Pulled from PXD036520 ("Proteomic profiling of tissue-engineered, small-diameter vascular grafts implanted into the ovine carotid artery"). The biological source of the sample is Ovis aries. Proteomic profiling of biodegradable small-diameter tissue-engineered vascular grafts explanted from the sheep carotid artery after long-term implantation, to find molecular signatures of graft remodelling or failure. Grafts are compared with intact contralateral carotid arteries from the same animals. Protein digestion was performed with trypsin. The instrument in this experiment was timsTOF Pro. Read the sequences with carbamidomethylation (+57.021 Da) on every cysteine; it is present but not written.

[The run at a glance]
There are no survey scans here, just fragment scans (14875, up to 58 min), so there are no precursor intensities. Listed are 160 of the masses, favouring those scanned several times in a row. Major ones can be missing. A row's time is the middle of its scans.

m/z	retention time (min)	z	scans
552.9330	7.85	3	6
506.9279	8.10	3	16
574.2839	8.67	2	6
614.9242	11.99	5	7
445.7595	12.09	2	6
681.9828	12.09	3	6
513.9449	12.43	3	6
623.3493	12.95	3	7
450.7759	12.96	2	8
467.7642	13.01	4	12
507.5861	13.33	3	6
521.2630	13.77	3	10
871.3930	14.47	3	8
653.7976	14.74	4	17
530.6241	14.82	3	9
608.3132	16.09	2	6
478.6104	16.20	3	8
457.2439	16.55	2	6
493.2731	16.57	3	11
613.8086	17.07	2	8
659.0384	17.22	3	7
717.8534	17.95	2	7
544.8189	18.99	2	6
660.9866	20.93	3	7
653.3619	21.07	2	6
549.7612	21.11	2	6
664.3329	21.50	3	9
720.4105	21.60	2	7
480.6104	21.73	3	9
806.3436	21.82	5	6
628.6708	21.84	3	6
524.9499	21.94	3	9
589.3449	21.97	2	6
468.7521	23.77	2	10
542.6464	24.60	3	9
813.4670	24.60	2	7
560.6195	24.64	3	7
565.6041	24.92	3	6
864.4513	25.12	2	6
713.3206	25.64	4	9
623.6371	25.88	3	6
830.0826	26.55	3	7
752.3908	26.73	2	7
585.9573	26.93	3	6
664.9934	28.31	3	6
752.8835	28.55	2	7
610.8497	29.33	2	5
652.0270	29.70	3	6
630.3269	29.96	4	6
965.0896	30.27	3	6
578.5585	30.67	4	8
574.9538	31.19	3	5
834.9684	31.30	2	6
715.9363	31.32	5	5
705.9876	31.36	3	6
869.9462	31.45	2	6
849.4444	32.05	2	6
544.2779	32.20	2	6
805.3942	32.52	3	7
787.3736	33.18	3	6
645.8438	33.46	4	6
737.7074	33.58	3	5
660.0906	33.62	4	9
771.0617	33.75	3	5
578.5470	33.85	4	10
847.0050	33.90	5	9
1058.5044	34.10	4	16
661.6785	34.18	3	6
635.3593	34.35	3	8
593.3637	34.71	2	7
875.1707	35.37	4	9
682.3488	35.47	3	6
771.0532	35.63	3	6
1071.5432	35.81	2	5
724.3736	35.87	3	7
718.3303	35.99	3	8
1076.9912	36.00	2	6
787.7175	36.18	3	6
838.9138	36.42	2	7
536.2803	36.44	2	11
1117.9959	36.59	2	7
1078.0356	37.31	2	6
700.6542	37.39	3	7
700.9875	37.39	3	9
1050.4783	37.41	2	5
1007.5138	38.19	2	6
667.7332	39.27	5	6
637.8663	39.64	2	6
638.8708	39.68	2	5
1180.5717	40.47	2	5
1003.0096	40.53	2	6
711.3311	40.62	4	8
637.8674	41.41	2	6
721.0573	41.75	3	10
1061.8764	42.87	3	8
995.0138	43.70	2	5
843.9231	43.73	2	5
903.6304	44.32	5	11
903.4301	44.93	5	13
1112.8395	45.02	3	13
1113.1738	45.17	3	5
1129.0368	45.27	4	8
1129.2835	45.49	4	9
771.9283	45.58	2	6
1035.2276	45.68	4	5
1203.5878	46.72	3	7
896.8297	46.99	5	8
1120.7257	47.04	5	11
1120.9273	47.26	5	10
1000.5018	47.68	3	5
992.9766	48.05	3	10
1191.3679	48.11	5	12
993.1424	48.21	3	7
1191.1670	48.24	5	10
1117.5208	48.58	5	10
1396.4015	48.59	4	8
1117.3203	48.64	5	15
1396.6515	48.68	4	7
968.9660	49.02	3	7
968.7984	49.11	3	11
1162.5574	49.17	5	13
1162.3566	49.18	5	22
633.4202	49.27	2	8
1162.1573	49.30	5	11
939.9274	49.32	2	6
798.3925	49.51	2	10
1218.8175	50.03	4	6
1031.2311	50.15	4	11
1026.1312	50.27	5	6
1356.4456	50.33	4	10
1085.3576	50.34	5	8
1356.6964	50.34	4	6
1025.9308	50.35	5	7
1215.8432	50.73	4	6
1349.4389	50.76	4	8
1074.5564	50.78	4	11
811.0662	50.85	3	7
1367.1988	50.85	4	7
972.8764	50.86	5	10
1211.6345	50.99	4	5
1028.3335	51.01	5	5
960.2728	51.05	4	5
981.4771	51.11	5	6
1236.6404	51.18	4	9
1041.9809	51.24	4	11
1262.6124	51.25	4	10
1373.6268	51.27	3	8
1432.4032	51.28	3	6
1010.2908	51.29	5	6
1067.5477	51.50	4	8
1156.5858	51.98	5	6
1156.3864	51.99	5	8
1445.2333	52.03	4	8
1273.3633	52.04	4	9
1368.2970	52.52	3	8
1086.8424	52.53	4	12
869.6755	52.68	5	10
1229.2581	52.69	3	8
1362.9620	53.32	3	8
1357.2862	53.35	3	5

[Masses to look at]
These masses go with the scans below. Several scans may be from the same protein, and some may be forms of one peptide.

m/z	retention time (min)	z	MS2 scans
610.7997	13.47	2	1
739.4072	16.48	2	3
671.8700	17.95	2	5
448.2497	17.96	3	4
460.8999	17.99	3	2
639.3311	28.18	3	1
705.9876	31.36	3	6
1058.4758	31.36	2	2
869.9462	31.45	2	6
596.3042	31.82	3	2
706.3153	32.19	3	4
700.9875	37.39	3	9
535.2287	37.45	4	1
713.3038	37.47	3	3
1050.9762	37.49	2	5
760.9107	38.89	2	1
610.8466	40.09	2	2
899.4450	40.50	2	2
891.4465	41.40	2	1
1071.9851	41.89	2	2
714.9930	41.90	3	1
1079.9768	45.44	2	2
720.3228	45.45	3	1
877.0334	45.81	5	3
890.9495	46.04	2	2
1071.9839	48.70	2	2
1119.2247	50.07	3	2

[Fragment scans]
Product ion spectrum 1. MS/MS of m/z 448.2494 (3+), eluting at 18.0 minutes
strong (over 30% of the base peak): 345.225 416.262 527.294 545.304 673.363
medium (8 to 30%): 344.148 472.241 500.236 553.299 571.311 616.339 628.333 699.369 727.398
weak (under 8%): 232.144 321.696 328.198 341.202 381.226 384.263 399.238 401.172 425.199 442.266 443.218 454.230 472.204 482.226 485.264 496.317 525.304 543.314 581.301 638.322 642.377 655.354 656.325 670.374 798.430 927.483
Best match: VKVDEVGAEALGR
How sure: 0.99
Other candidates: none found
Peak identities:
232.144  y2
328.198  y3-NH3
344.148  internal VDE
345.225  y3
399.238  y4-NH3
416.262  y4
442.266  b4
472.241  internal KVDE
500.236  y10-NH3^2+
527.294  y5-H2O
543.314  a5
545.304  y5
553.299  b5-H2O
571.311  b5
616.339  y6
655.354  y7-H2O
656.325  y7-NH3
670.374  b6
673.363  y7
727.398  b7
798.430  b8
927.483  b9

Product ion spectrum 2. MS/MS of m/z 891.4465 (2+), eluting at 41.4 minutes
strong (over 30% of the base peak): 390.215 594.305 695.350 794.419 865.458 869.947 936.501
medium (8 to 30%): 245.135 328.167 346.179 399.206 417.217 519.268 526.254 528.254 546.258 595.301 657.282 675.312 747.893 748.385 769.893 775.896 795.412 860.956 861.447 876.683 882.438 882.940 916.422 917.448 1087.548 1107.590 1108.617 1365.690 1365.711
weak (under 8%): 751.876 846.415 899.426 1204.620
Best match: MLTAEEK[+43.0058]AAVTGFWGK
How sure: 0.90
Other candidates: none found
Peak identities:
245.135  b2
328.167  b3-H2O
346.179  b3
390.215  y3
399.206  b4-H2O
417.217  b4
528.254  b5-H2O
546.258  b5
594.305  y5
657.282  b6-H2O
675.312  b6
695.350  y6
794.419  y7
846.415  b7
865.458  y8
882.438  parent-H2O^2+
882.940  parent-NH3^2+
899.426  b8-H2O
917.448  b8
936.501  y9
1087.548  b10
1107.590  y10
1365.690  y12

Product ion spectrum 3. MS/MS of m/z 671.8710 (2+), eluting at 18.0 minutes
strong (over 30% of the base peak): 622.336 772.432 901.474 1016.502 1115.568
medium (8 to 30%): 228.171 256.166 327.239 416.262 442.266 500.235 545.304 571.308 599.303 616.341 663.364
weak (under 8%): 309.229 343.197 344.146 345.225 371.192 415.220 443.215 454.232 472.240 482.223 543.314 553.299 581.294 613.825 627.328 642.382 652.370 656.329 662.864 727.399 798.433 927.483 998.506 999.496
The same neutral mass as scan 1, in a different charge state and at about the same time. Shared peaks include scan 1's b5, b7, b8, b9, y3, y4, y5 and y6.
Best match: VKVDEVGAEALGR
How sure: 0.99
Other candidates: none found
Peak identities:
228.171  b2
309.229  b3-H2O
327.239  b3
343.197  internal KVD
344.146  internal VDE
345.225  y3
371.192  internal EALG
416.262  y4
442.266  b4
443.215  internal VDEV
472.240  internal KVDE
543.314  a5
545.304  y5
553.299  b5-H2O
571.308  b5
613.825  y12-NH3^2+
616.341  y6
622.336  y12^2+
652.370  b6-H2O
662.864  parent-H2O^2+
663.364  parent-H2O^2+ isotope
727.399  b7
772.432  y8
798.433  b8
901.474  y9
927.483  b9
1016.502  y10
1115.568  y11

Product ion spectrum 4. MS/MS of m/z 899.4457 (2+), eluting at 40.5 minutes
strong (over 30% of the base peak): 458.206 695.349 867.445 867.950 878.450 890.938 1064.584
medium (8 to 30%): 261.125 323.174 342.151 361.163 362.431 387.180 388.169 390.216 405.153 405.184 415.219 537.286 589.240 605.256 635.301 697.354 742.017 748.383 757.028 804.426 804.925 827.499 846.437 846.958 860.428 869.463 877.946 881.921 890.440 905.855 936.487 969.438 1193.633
Against scan 2, this peptide measures about 16.00 Da heavier. Recurring here: that scan's y3, y6 and y9.
Best match: [+43.0058]-M[+15.9949]LTAEEKAAVTGFWGK
How sure: 0.90
Other candidates: none found
Peak identities:
390.216  y3
405.184  b3
415.219  internal LTAE
458.206  b4-H2O
537.286  y4
605.256  b5
695.349  y6
697.354  y13^2+
804.426  y15^2+
804.925  y15^2+ isotope
867.445  parent-CH4SO^2+
867.950  parent-CH4SO^2+ isotope
890.440  parent-H2O^2+
890.938  parent-NH3^2+
936.487  y9
1064.584  y10
1193.633  y11

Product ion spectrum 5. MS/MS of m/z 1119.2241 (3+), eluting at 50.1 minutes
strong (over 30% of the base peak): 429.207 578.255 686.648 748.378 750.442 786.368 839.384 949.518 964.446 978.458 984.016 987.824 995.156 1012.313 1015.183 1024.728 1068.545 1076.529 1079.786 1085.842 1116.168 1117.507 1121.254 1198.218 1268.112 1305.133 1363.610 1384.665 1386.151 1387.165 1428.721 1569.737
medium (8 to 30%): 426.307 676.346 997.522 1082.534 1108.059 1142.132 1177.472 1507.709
Best match: LLVVYPWTQRFFEHFGDLSSADAVMNNAK
How sure: 0.60
Other candidates: none found
Peak identities:
429.207  y4-NH3
676.346  y6
1068.545  b17^2+
1305.133  b22^2+
1384.665  y24^2+
1569.737  b27^2+

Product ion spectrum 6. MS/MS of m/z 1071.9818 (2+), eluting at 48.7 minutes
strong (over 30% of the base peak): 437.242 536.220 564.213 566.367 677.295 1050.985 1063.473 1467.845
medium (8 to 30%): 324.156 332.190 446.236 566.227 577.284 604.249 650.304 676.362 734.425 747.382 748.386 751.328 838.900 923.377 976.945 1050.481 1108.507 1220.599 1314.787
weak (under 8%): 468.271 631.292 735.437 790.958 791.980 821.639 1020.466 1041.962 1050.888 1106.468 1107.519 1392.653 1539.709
Best match: [+43.0058]-FFEHFGDLSSADAVMNNAK
How sure: 0.90
Other candidates: none found
Peak identities:
332.190  y3
446.236  y4
577.284  y5
604.249  b4
747.382  y7
751.328  b5
838.900  y16^2+
923.377  b7
976.945  y18^2+
1020.466  y10
1063.473  parent-NH3^2+
1107.519  y11
1220.599  y12
1392.653  y14
1539.709  y15

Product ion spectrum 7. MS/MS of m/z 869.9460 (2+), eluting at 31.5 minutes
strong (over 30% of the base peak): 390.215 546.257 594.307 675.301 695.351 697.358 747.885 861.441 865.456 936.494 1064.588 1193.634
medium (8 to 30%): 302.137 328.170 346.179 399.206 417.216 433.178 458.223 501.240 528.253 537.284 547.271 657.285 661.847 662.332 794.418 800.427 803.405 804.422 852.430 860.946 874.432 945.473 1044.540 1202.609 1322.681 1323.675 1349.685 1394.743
Against scan 2, the neutral mass is about 43.00 Da lighter. Recurring here: that scan's b5, b6, y3, y5, y6, y7, y8 and y9. Moved by the same mass: scan 2's b7 to 803.405, b8 to 874.432, b10 to 1044.540, y10 to 1064.588, y12 to 1322.681.
Best match: MLTAEEKAAVTGFWGK
How sure: 0.99
Other candidates: none found
Peak identities:
302.137  internal TAE
328.170  b3-H2O
346.179  b3
390.215  y3
399.206  b4-H2O
417.216  b4
458.223  internal AEEK
528.253  b5-H2O
537.284  y4
546.257  b5
594.307  y5
657.285  b6-H2O
661.847  y12^2+
675.301  b6
695.351  y6
697.358  y13^2+
747.885  y14^2+
794.418  y7
803.405  b7
804.422  y15^2+
860.946  parent-H2O^2+
861.441  parent-NH3^2+
865.456  y8
874.432  b8
936.494  y9
945.473  b9
1044.540  b10
1064.588  y10
1193.634  y11
1202.609  b12
1322.681  y12
1323.675  y12 isotope
1349.685  b13

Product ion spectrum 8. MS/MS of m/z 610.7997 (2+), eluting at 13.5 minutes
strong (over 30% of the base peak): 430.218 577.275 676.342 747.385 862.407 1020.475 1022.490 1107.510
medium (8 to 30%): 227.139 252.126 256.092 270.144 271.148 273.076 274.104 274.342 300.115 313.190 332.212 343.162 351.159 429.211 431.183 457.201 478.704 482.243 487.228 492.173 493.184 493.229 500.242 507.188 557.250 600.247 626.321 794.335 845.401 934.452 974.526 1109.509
Relative to scan 6, this peptide measures about 922.36 Da lighter. The peaks in common include scan 6's y5, y7, y10 and y11.
Best match: LSSADAVMNNAK
How sure: 0.99
Other candidates: none found
Peak identities:
256.092  internal SAD-H2O
270.144  b3-H2O
274.104  internal SAD
429.211  y4-NH3
577.275  y5
676.342  y6
747.385  y7
862.407  y8
1020.475  y10
1107.510  y11

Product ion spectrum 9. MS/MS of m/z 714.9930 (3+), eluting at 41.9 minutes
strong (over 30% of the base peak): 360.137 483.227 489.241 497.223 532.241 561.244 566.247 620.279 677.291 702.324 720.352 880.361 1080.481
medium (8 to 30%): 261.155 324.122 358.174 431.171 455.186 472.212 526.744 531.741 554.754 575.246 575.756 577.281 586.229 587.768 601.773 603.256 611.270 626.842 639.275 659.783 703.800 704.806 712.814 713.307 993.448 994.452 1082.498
Best match: FFEHFGDLSSADAVM[+15.9949]NNPK as its M+1 isotope
How sure: 0.30
Other candidates: FFEHFGDLSSADAVM[+15.9949]N[+0.9840]NPK 0.15; FFEHFGDLSSADAVM[+15.9949]NN[+0.9840]PK 0.15
A deamidated peptide is hard to tell from a heavier isotope of the unmodified one.
Peak identities for the first candidate:
497.223  b8^2+
531.741  y10^2+
532.241  y10^2+ isotope
561.244  b4
575.246  b10-H2O^2+
677.291  b12^2+
703.800  b13-H2O^2+
712.814  b13^2+
880.361  b7
993.448  b8
994.452  b8 isotope
1080.481  b9

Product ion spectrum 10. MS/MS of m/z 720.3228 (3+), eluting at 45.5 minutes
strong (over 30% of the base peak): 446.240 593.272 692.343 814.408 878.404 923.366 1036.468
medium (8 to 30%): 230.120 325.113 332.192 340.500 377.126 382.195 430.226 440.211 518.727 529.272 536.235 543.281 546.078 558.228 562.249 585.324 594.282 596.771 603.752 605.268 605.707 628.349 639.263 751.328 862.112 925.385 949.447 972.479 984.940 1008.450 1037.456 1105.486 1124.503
Compared with scan 6, the neutral mass is about 16.00 Da heavier. The peaks in common include that scan's b5, b7, y3 and y4. Shifted by that mass, divided by the ion's charge: that scan's y5 to 593.272, y18^2+ to 984.940.
Best match: [+43.0058]-FFEHFGDLSSADAVM[+15.9949]NNAK
How sure: 0.80
Other candidates: none found
Peak identities:
332.192  y3
382.195  y7^2+
446.240  y4
518.727  b8^2+
529.272  y5-CH4SO
562.249  b9^2+
593.272  y5
596.771  b10-H2O^2+
628.349  y6-CH4SO
692.343  y6
751.328  b5
814.408  y8-CH4SO
878.404  y8
923.366  b7
949.447  y9
972.479  y10-CH4SO
984.940  y18^2+
1036.468  b8
1105.486  b9-H2O

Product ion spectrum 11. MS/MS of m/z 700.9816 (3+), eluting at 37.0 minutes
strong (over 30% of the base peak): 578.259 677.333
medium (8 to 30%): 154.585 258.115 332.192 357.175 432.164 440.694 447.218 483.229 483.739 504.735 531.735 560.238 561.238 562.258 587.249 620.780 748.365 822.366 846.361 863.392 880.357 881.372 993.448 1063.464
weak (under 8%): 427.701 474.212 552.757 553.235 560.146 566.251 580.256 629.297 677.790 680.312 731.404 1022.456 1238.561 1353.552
Best match: FFEHFGDLSSADAVMN[+0.9840]NAK
How sure: 0.95
Other candidates: none found
Peak identities:
332.192  y3
357.175  internal ADAV
440.694  b7^2+
447.218  y4
531.735  b9-H2O^2+
561.238  b4
578.259  y5
677.333  y6
748.365  y7
846.361  y8-NH3
863.392  y8
880.357  b7
993.448  b8
1238.561  b11
1353.552  b12

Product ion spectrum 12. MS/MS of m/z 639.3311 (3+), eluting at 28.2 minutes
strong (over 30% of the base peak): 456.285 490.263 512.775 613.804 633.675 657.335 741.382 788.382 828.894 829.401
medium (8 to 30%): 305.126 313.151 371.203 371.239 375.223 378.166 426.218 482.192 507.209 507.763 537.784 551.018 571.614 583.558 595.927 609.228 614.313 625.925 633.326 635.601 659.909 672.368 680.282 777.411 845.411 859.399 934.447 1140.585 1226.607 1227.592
Best match: KVLDSFSN[+0.9840]GVQHLDDLK
How sure: 0.90
Other candidates: none found
Peak identities:
375.223  y3
426.218  y7-NH3^2+
456.285  b4
512.775  y9^2+
613.804  y11^2+
633.326  parent-H2O^3+
657.335  b12^2+
672.368  b6-H2O
777.411  b7
788.382  y14^2+
828.894  b15^2+
829.401  b15^2+ isotope
1226.607  y11

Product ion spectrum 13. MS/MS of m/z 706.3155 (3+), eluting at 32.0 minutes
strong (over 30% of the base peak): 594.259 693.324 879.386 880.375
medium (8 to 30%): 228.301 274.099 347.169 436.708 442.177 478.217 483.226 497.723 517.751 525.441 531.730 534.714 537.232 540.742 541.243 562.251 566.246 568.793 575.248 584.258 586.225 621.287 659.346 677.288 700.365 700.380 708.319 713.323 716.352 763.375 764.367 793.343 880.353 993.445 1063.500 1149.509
Best match: FFEHFGDLSSADAVM[+15.9949]NN[+0.9840]AK
How sure: 0.50
Other candidates: FFEHFGDLSSADAVM[+15.9949]N[+0.9840]NAK 0.45
The doubt is over which residue is modified.
Peak identities for the first candidate:
347.169  y6^2+
531.730  b9-H2O^2+
540.742  b9^2+
575.248  b10-H2O^2+
584.258  b10^2+
594.259  y5
677.288  b12^2+
693.324  y6
700.365  y7-CH4SO
708.319  b5
764.367  y7
879.386  y8
880.353  b7
993.445  b8
1149.509  b10-H2O

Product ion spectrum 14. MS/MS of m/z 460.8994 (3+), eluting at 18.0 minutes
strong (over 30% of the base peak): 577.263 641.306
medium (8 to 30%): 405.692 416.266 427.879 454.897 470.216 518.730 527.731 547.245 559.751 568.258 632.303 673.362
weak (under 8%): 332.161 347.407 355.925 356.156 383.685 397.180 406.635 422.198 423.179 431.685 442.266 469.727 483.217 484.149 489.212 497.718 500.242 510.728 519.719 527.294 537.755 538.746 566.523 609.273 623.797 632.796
Against scan 3, the neutral mass is about 37.95 Da heavier. Shared peaks include scan 3's b4 and y4. Moved by the same mass, divided by the ion's charge: scan 3's y12^2+ to 641.306.
Best match: VKVDEVGAEALGR and a calcium ion in place of two protons (+37.947 Da), position not fixed by the fragments
How sure: 0.90
Other candidates: none found
Peak identities:
416.266  y4
427.879  y12^3+
442.266  b4
454.897  parent-H2O^3+
470.216  y9^2+
483.217  b9^2+
518.730  b10^2+
527.294  y5-H2O
527.731  y10^2+
568.258  y11-H2O^2+
577.263  y11^2+
632.303  y12-H2O^2+
632.796  y12-NH3^2+
641.306  y12^2+
673.362  y7

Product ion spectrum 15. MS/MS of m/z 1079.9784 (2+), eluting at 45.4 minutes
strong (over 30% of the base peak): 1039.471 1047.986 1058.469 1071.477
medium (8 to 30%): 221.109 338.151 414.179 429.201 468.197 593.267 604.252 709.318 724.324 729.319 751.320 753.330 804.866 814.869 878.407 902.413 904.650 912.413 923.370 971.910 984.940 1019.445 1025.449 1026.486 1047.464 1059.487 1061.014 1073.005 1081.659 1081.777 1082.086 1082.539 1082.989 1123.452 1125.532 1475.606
Best match: [+43.0058]-FFEHFGDLSSADAVM[+15.9949]NNAK
How sure: 0.35
Other candidates: none found
Peak identities:
338.151  b2
414.179  internal FEH
593.267  y5
604.252  b4
751.320  b5
878.407  y8
902.413  y17-H2O^2+
923.370  b7
984.940  y18^2+
1019.445  y10-NH3
1047.986  parent-CH4SO^2+
1071.477  parent-NH3^2+

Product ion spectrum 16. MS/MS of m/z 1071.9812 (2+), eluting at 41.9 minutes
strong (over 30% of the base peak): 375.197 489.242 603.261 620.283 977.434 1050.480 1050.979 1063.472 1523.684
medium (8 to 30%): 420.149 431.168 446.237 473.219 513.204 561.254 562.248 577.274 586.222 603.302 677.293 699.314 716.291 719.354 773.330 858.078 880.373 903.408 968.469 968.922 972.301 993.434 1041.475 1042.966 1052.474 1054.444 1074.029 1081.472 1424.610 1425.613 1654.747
Best match: no reliable match

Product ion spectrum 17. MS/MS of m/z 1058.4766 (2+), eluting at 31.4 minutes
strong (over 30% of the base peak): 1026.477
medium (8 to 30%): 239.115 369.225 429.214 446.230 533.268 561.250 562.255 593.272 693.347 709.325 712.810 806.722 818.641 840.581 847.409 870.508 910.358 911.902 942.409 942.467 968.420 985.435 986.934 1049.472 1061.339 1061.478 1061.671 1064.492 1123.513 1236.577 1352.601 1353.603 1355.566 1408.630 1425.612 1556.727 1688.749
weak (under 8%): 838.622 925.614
Best match: FFEHFGDLSSADAVM[+15.9949]NNAK
How sure: 0.90
Other candidates: none found
Peak identities:
429.214  y4-NH3
446.230  y4
561.250  b4
562.255  y11^2+
593.272  y5
712.810  b13^2+
985.435  b18^2+
1026.477  parent-CH4SO^2+
1049.472  parent-H2O^2+
1123.513  y11
1236.577  y12
1408.630  y14

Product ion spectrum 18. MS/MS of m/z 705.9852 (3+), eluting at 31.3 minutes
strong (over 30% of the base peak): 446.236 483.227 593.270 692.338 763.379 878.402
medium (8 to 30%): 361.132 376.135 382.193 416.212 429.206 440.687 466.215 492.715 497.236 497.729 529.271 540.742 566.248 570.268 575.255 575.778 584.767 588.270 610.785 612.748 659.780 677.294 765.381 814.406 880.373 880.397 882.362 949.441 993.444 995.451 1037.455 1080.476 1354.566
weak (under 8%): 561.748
Against scan 11, this peptide measures about 15.01 Da heavier. Recurring here: that scan's b7, b7^2+ and b8. Shifted by that mass: scan 11's y5 to 593.270, y6 to 692.338, y7 to 763.379, y8 to 878.402.
Best match: FFEHFGDLSSADAVM[+15.9949]NNAK
How sure: 0.99
Other candidates: none found
Peak identities:
382.193  y7^2+
429.206  y4-NH3
440.687  b7^2+
446.236  y4
466.215  y9-H2O^2+
529.271  y5-CH4SO
540.742  b9^2+
575.255  b10-H2O^2+
593.270  y5
677.294  b12^2+
692.338  y6
763.379  y7
814.406  y8-CH4SO
878.402  y8
880.373  b7
949.441  y9
993.444  b8
1080.476  b9

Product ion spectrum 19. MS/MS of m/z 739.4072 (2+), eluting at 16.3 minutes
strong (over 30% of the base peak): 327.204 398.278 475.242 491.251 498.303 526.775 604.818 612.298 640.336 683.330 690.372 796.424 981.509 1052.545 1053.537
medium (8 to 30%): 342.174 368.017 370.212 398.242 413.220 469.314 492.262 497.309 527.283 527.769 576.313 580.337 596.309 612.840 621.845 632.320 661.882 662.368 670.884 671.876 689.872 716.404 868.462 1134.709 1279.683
Best match: VVAGVANALAHRYH
How sure: 0.99
Other candidates: none found
Peak identities:
327.204  b4
370.212  internal ANAL
469.314  a6
475.242  y3
491.251  y8^2+
497.309  b6
526.775  y9^2+
576.313  y10^2+
580.337  b12^2+
596.309  y11-NH3^2+
604.818  y11^2+
612.298  y4
640.336  y12^2+
661.882  b13^2+
683.330  y5
689.872  y13^2+
690.372  y13^2+ isotope
796.424  y6
981.509  y8
1052.545  y9
1279.683  y12

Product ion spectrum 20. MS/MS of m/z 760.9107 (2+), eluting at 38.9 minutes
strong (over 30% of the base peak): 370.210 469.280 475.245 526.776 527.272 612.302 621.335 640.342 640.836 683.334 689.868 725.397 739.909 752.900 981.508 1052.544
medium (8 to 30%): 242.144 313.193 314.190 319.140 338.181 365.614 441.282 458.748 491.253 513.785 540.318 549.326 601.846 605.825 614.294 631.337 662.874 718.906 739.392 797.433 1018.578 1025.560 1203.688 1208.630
Against scan 19, the neutral mass is about 43.01 Da heavier. The peaks in common include that scan's y4, y5, y8, y8^2+, y9, y9^2+, y12^2+ and y13^2+. Shifted by that mass, divided by the ion's charge: that scan's b4 to 370.210, b6 to 540.318, b12^2+ to 601.846.
Best match: [+43.0058]-VVAGVANALAHRYH
How sure: 0.90
Other candidates: none found
Peak identities:
313.193  b3
319.140  y2
370.210  b4
441.282  a5
469.280  b5
475.245  y3
491.253  y8^2+
526.776  y9^2+
540.318  b6
601.846  b12^2+
612.302  y4
640.342  y12^2+
683.334  y5
689.868  y13^2+
725.397  b8
981.508  y8
1052.544  y9
1208.630  y11

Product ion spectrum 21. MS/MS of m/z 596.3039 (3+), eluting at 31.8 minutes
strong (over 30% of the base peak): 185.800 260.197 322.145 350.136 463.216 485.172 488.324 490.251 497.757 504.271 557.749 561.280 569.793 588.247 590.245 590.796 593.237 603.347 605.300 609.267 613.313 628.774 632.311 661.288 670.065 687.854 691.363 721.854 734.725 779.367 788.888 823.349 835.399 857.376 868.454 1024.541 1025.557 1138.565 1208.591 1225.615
Best match: VLDSFSNGVQHLDDLK
How sure: 0.90
Other candidates: none found
Peak identities:
260.197  y2
350.136  internal DSF
463.216  internal LDSF
490.251  y4
561.280  y10-NH3^2+
569.793  y10^2+
613.313  y11^2+
721.854  y13-NH3^2+
779.367  y14-NH3^2+
868.454  y7
1024.541  y9
1208.591  y11-NH3
1225.615  y11

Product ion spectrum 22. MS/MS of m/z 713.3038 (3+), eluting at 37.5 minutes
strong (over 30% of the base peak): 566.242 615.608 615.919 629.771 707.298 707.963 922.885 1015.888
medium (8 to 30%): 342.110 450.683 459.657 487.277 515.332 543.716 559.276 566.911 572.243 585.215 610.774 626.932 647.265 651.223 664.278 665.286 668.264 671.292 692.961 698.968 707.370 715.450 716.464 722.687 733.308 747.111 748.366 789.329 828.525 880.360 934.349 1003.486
Best match: unidentified

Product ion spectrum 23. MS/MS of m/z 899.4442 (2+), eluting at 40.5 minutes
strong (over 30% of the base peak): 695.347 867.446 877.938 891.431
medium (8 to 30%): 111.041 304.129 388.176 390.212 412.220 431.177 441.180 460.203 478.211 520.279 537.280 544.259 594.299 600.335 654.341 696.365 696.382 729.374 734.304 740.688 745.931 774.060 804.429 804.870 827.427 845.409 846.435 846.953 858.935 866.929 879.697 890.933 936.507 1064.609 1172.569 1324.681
The same precursor as scan 4 and at about the same time. Recurring here: scan 4's y3, y4, y6, y9 and y15^2+.
Best match: [+43.0058]-M[+15.9949]LTAEEKAAVTGFWGK
How sure: 0.90
Other candidates: none found
Peak identities:
304.129  b2
390.212  y3
412.220  b4-CH4SO
431.177  internal TAEE
537.280  y4
594.299  y5
695.347  y6
734.304  b6
804.429  y15^2+
867.446  parent-CH4SO^2+
890.933  parent-NH3^2+
891.431  parent-NH3^2+ isotope
936.507  y9
1064.609  y10

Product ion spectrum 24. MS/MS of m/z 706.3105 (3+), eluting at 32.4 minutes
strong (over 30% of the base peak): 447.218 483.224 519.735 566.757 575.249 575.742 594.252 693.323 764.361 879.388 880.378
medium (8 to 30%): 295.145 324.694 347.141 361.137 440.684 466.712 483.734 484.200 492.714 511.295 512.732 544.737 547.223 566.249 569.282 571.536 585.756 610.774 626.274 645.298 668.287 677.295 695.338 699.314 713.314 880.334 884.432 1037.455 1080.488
Best match: FFEHFGDLSSADAVM[+15.9949]NN[+0.9840]AK
How sure: 0.45
Other candidates: FFEHFGDLSSADAVM[+15.9949]N[+0.9840]NAK 0.40
The doubt is over which residue is modified.
Peak identities for the first candidate:
295.145  b2
361.137  internal SSAD
440.684  b7^2+
447.218  y4
466.712  y9-H2O^2+
575.249  b10-H2O^2+
594.252  y5
610.774  b11-H2O^2+
668.287  b12-H2O^2+
677.295  b12^2+
693.323  y6
764.361  y7
879.388  y8
880.378  b7
1037.455  y10
1080.488  b9

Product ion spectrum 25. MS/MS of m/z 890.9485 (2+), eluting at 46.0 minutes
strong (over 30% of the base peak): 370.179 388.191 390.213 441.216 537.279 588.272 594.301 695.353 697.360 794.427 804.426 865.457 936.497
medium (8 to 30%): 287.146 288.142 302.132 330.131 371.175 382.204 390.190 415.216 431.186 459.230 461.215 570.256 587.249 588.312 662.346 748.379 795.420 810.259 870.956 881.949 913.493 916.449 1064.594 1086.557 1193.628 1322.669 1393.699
Compared with scan 7, the neutral mass is about 42.00 Da heavier. Recurring here: scan 7's y7, y8, y9, y10, y11, y12, y13^2+ and y15^2+. Moved by the same mass: scan 7's b3 to 388.191, b4 to 459.230, b5 to 588.272, b8 to 916.449, b10 to 1086.557.
Best match: [+42.0106]-MLTAEEKAAVTGFWGK
How sure: 0.99
Other candidates: none found
Peak identities:
287.146  b2
302.132  internal TAE
330.131  internal AEE
370.179  b3-H2O
388.191  b3
390.213  y3
415.216  internal LTAE
441.216  b4-H2O
459.230  b4
537.279  y4
570.256  b5-H2O
588.272  b5
588.312  y11-H2O^2+
594.301  y5
695.353  y6
697.360  y13^2+
794.427  y7
795.420  y15-H2O^2+
804.426  y15^2+
865.457  y8
881.949  parent-H2O^2+
916.449  b8
936.497  y9
1064.594  y10
1086.557  b10
1193.628  y11
1322.669  y12
1393.699  y13

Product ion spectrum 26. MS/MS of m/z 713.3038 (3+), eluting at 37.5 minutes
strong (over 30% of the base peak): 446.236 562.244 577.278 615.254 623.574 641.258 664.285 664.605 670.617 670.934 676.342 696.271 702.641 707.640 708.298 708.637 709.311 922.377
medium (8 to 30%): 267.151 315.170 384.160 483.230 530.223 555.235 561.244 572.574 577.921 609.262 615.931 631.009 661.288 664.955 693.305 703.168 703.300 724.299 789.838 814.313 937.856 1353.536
Best match: FFEHFGDLSSADAVMNNAK with a calcium ion in place of two protons (+37.947 Da); the site is not settled
How sure: 0.40
Other candidates: none found
Peak identities:
267.151  a2
315.170  y3-NH3
446.236  y4
561.244  b4
577.278  y5
615.254  y17^3+
676.342  y6
696.271  b12^2+
707.640  parent-NH3^3+
922.377  y17^2+

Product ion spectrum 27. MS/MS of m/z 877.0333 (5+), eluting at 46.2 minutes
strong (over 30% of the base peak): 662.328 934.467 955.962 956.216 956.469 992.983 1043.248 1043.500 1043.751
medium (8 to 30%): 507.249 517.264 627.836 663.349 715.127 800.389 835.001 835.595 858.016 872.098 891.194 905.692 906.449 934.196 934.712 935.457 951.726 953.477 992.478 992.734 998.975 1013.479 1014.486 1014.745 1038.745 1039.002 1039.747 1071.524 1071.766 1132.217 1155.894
Best match: VLDSFSNGVQHLDDLKGTFAQLSELHCDKLHVDPENFR
How sure: 0.60
Other candidates: none found
Peak identities:
507.249  y8^2+
627.836  y10^2+
662.328  y5
1013.479  y8

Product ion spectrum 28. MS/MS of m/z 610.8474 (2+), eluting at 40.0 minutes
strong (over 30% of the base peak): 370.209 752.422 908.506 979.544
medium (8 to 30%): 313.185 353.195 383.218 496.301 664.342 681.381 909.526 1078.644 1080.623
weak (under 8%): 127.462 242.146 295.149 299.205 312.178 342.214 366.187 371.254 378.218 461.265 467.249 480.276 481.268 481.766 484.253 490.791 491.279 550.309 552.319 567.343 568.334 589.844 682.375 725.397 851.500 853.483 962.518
Compared with scan 20, this peptide measures about 300.13 Da lighter. The peaks in common include scan 20's b3, b4 and b8. Moved by the same mass: scan 20's y4 to 312.178 (y2 here), y5 to 383.218 (y3 here), y8 to 681.381 (y6 here), y9 to 752.422 (y7 here), y11 to 908.506 (y9 here).
Best match: [+43.0058]-VVAGVANALAHR
How sure: 0.90
Other candidates: none found
Peak identities:
242.146  b2
295.149  y2-NH3
312.178  y2
313.185  b3
342.214  a4
366.187  y3-NH3
370.209  b4
383.218  y3
481.766  y10-NH3^2+
496.301  y4
550.309  y5-NH3
567.343  y5
664.342  y6-NH3
681.381  y6
725.397  b8
752.422  y7
851.500  y8
908.506  y9
909.526  b10
962.518  y10-NH3
979.544  y10

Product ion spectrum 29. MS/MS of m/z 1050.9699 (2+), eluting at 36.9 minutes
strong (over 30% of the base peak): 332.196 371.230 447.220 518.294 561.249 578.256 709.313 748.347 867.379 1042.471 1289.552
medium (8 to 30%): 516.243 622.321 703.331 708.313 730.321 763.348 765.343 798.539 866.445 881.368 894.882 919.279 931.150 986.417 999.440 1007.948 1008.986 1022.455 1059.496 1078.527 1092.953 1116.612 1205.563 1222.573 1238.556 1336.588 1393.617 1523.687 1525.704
Best match: FFEHFGDLSSADAVMN[+0.9840]NAK
How sure: 0.40
Other candidates: FFEHFGDLSSADAVMNN[+0.9840]AK 0.05
The doubt is over which residue is modified.
Peak identities for the first candidate:
332.196  y3
447.220  y4
561.249  b4
578.256  y5
708.313  b5
765.343  b6
894.882  y17-H2O^2+
1042.471  parent-NH3^2+
1238.556  b11
1336.588  y13
1393.617  y14
1523.687  b14

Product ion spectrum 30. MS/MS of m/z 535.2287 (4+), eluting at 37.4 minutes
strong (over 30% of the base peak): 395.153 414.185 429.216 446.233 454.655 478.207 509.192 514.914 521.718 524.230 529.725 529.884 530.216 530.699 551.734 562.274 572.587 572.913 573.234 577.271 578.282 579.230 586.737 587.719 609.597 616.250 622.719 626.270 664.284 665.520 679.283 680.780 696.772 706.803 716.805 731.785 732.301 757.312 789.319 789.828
Best match: FFEHFGDLSSADAVMNNAK with a calcium ion in place of two protons (+37.947 Da) (unlocalised)
How sure: 0.35
Other candidates: none found
Peak identities:
429.216  y4-NH3
446.233  y4
529.725  y10^2+
573.234  y11^2+
577.271  y5
664.284  y18^3+
706.803  y14-H2O^2+
731.785  b13^2+
789.319  y15^2+
789.828  y15^2+ isotope

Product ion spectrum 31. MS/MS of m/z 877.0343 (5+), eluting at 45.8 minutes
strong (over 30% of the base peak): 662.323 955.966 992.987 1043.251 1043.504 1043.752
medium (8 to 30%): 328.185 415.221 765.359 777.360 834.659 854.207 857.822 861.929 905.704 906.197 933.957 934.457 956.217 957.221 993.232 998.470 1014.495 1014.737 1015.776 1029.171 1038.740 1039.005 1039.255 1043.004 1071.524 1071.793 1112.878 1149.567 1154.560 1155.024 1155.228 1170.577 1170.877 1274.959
Best match: VLDSFSNGVQHLDDLKGTFAQLSELHCDKLHVDPENFR
How sure: 0.60
Other candidates: none found
Peak identities:
328.185  b3
415.221  b4
662.323  y5
765.359  y12^2+
777.360  y6
998.470  y16^2+
1154.560  y19^2+

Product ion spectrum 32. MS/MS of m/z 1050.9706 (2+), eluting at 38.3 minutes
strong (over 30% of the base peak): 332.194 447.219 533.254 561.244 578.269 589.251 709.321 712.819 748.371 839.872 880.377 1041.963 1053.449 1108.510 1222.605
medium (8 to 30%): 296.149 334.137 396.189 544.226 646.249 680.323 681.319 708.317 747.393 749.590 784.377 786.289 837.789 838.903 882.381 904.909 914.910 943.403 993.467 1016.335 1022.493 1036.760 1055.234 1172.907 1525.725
The same neutral mass as scan 11, in a different charge state. Recurring here: that scan's b4, b7, b8, y3, y4, y5 and y7.
Best match: FFEHFGDLSSADAVMN[+0.9840]NAK
How sure: 0.80
Other candidates: none found
Peak identities:
332.194  y3
396.189  a3
447.219  y4
533.254  a4
561.244  b4
578.269  y5
680.323  a5
708.317  b5
712.819  b13^2+
748.371  y7
880.377  b7
993.467  b8
1041.963  parent-H2O^2+
1108.510  y11

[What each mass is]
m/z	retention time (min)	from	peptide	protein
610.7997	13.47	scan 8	LSSADAVMNNAK	a variant or close relative of HBB
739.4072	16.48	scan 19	VVAGVANALAHRYH	a variant or close relative of HBB
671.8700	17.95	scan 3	VKVDEVGAEALGR	HBB (or a close relative)
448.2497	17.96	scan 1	VKVDEVGAEALGR	HBB (or a close relative)
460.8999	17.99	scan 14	VKVDEVGAEALGR, carrying a calcium ion in place of two protons (+37.947 Da) at an undetermined site	HBB (or a close relative)
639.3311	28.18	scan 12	KVLDSFSN[+0.9840]GVQHLDDLK	a variant or close relative of HBB
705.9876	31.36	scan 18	FFEHFGDLSSADAVM[+15.9949]NNAK	a variant or close relative of HBB
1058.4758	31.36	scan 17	FFEHFGDLSSADAVM[+15.9949]NNAK	a variant or close relative of HBB
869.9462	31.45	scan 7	MLTAEEKAAVTGFWGK	HBB (or a close relative)
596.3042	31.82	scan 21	VLDSFSNGVQHLDDLK	a variant or close relative of HBB
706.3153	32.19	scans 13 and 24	FFEHFGDLSSADAVM[+15.9949]NN[+0.9840]AK (site uncertain)	a variant or close relative of HBB
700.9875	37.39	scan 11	FFEHFGDLSSADAVMN[+0.9840]NAK	a variant or close relative of HBB
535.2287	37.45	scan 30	FFEHFGDLSSADAVMNNAK with a calcium ion in place of two protons (+37.947 Da) (unlocalised) (only a guess)	a variant or close relative of HBB, if the peptide is right
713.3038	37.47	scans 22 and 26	FFEHFGDLSSADAVMNNAK + a calcium ion in place of two protons (+37.947 Da) (site open) (only a guess)	a variant or close relative of HBB, if the peptide is right
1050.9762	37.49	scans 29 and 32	FFEHFGDLSSADAVMN[+0.9840]NAK (uncertain)	a variant or close relative of HBB, if the peptide is right
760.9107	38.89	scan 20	[+43.0058]-VVAGVANALAHRYH	a variant or close relative of HBB
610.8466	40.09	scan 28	[+43.0058]-VVAGVANALAHR	a variant or close relative of HBB
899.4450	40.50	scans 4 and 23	[+43.0058]-M[+15.9949]LTAEEKAAVTGFWGK	HBB (or a close relative)
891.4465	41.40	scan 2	MLTAEEK[+43.0058]AAVTGFWGK	HBB (or a close relative)
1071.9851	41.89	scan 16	unlabelled	-
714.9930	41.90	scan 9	FFEHFGDLSSADAVM[+15.9949]NNPK as its M+1 isotope (only a guess)	a variant or close relative of HBB, if the peptide is right
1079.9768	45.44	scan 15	[+43.0058]-FFEHFGDLSSADAVM[+15.9949]NNAK (only a guess)	a variant or close relative of HBB, if the peptide is right
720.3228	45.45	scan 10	[+43.0058]-FFEHFGDLSSADAVM[+15.9949]NNAK (uncertain)	a variant or close relative of HBB, if the peptide is right
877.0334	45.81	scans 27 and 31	VLDSFSNGVQHLDDLKGTFAQLSELHCDKLHVDPENFR (uncertain)	a variant or close relative of HBB, if the peptide is right
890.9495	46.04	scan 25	[+42.0106]-MLTAEEKAAVTGFWGK	HBB (or a close relative)
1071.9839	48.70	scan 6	[+43.0058]-FFEHFGDLSSADAVMNNAK	a variant or close relative of HBB
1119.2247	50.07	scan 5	LLVVYPWTQRFFEHFGDLSSADAVMNNAK (uncertain)	a variant or close relative of HBB, if the peptide is right

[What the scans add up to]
- Scans 1, 2, 3, 4, 6, 7, 8, 11, 12, 13, 14, 17, 18, 19, 20, 21, 23, 24, 25 and 28: 8 peptides of Hemoglobin subunit beta (HBB, P02075) or of its close relatives. Scans 5, 9, 10, 15, 26, 27, 29, 30, 31 and 32 may belong here too.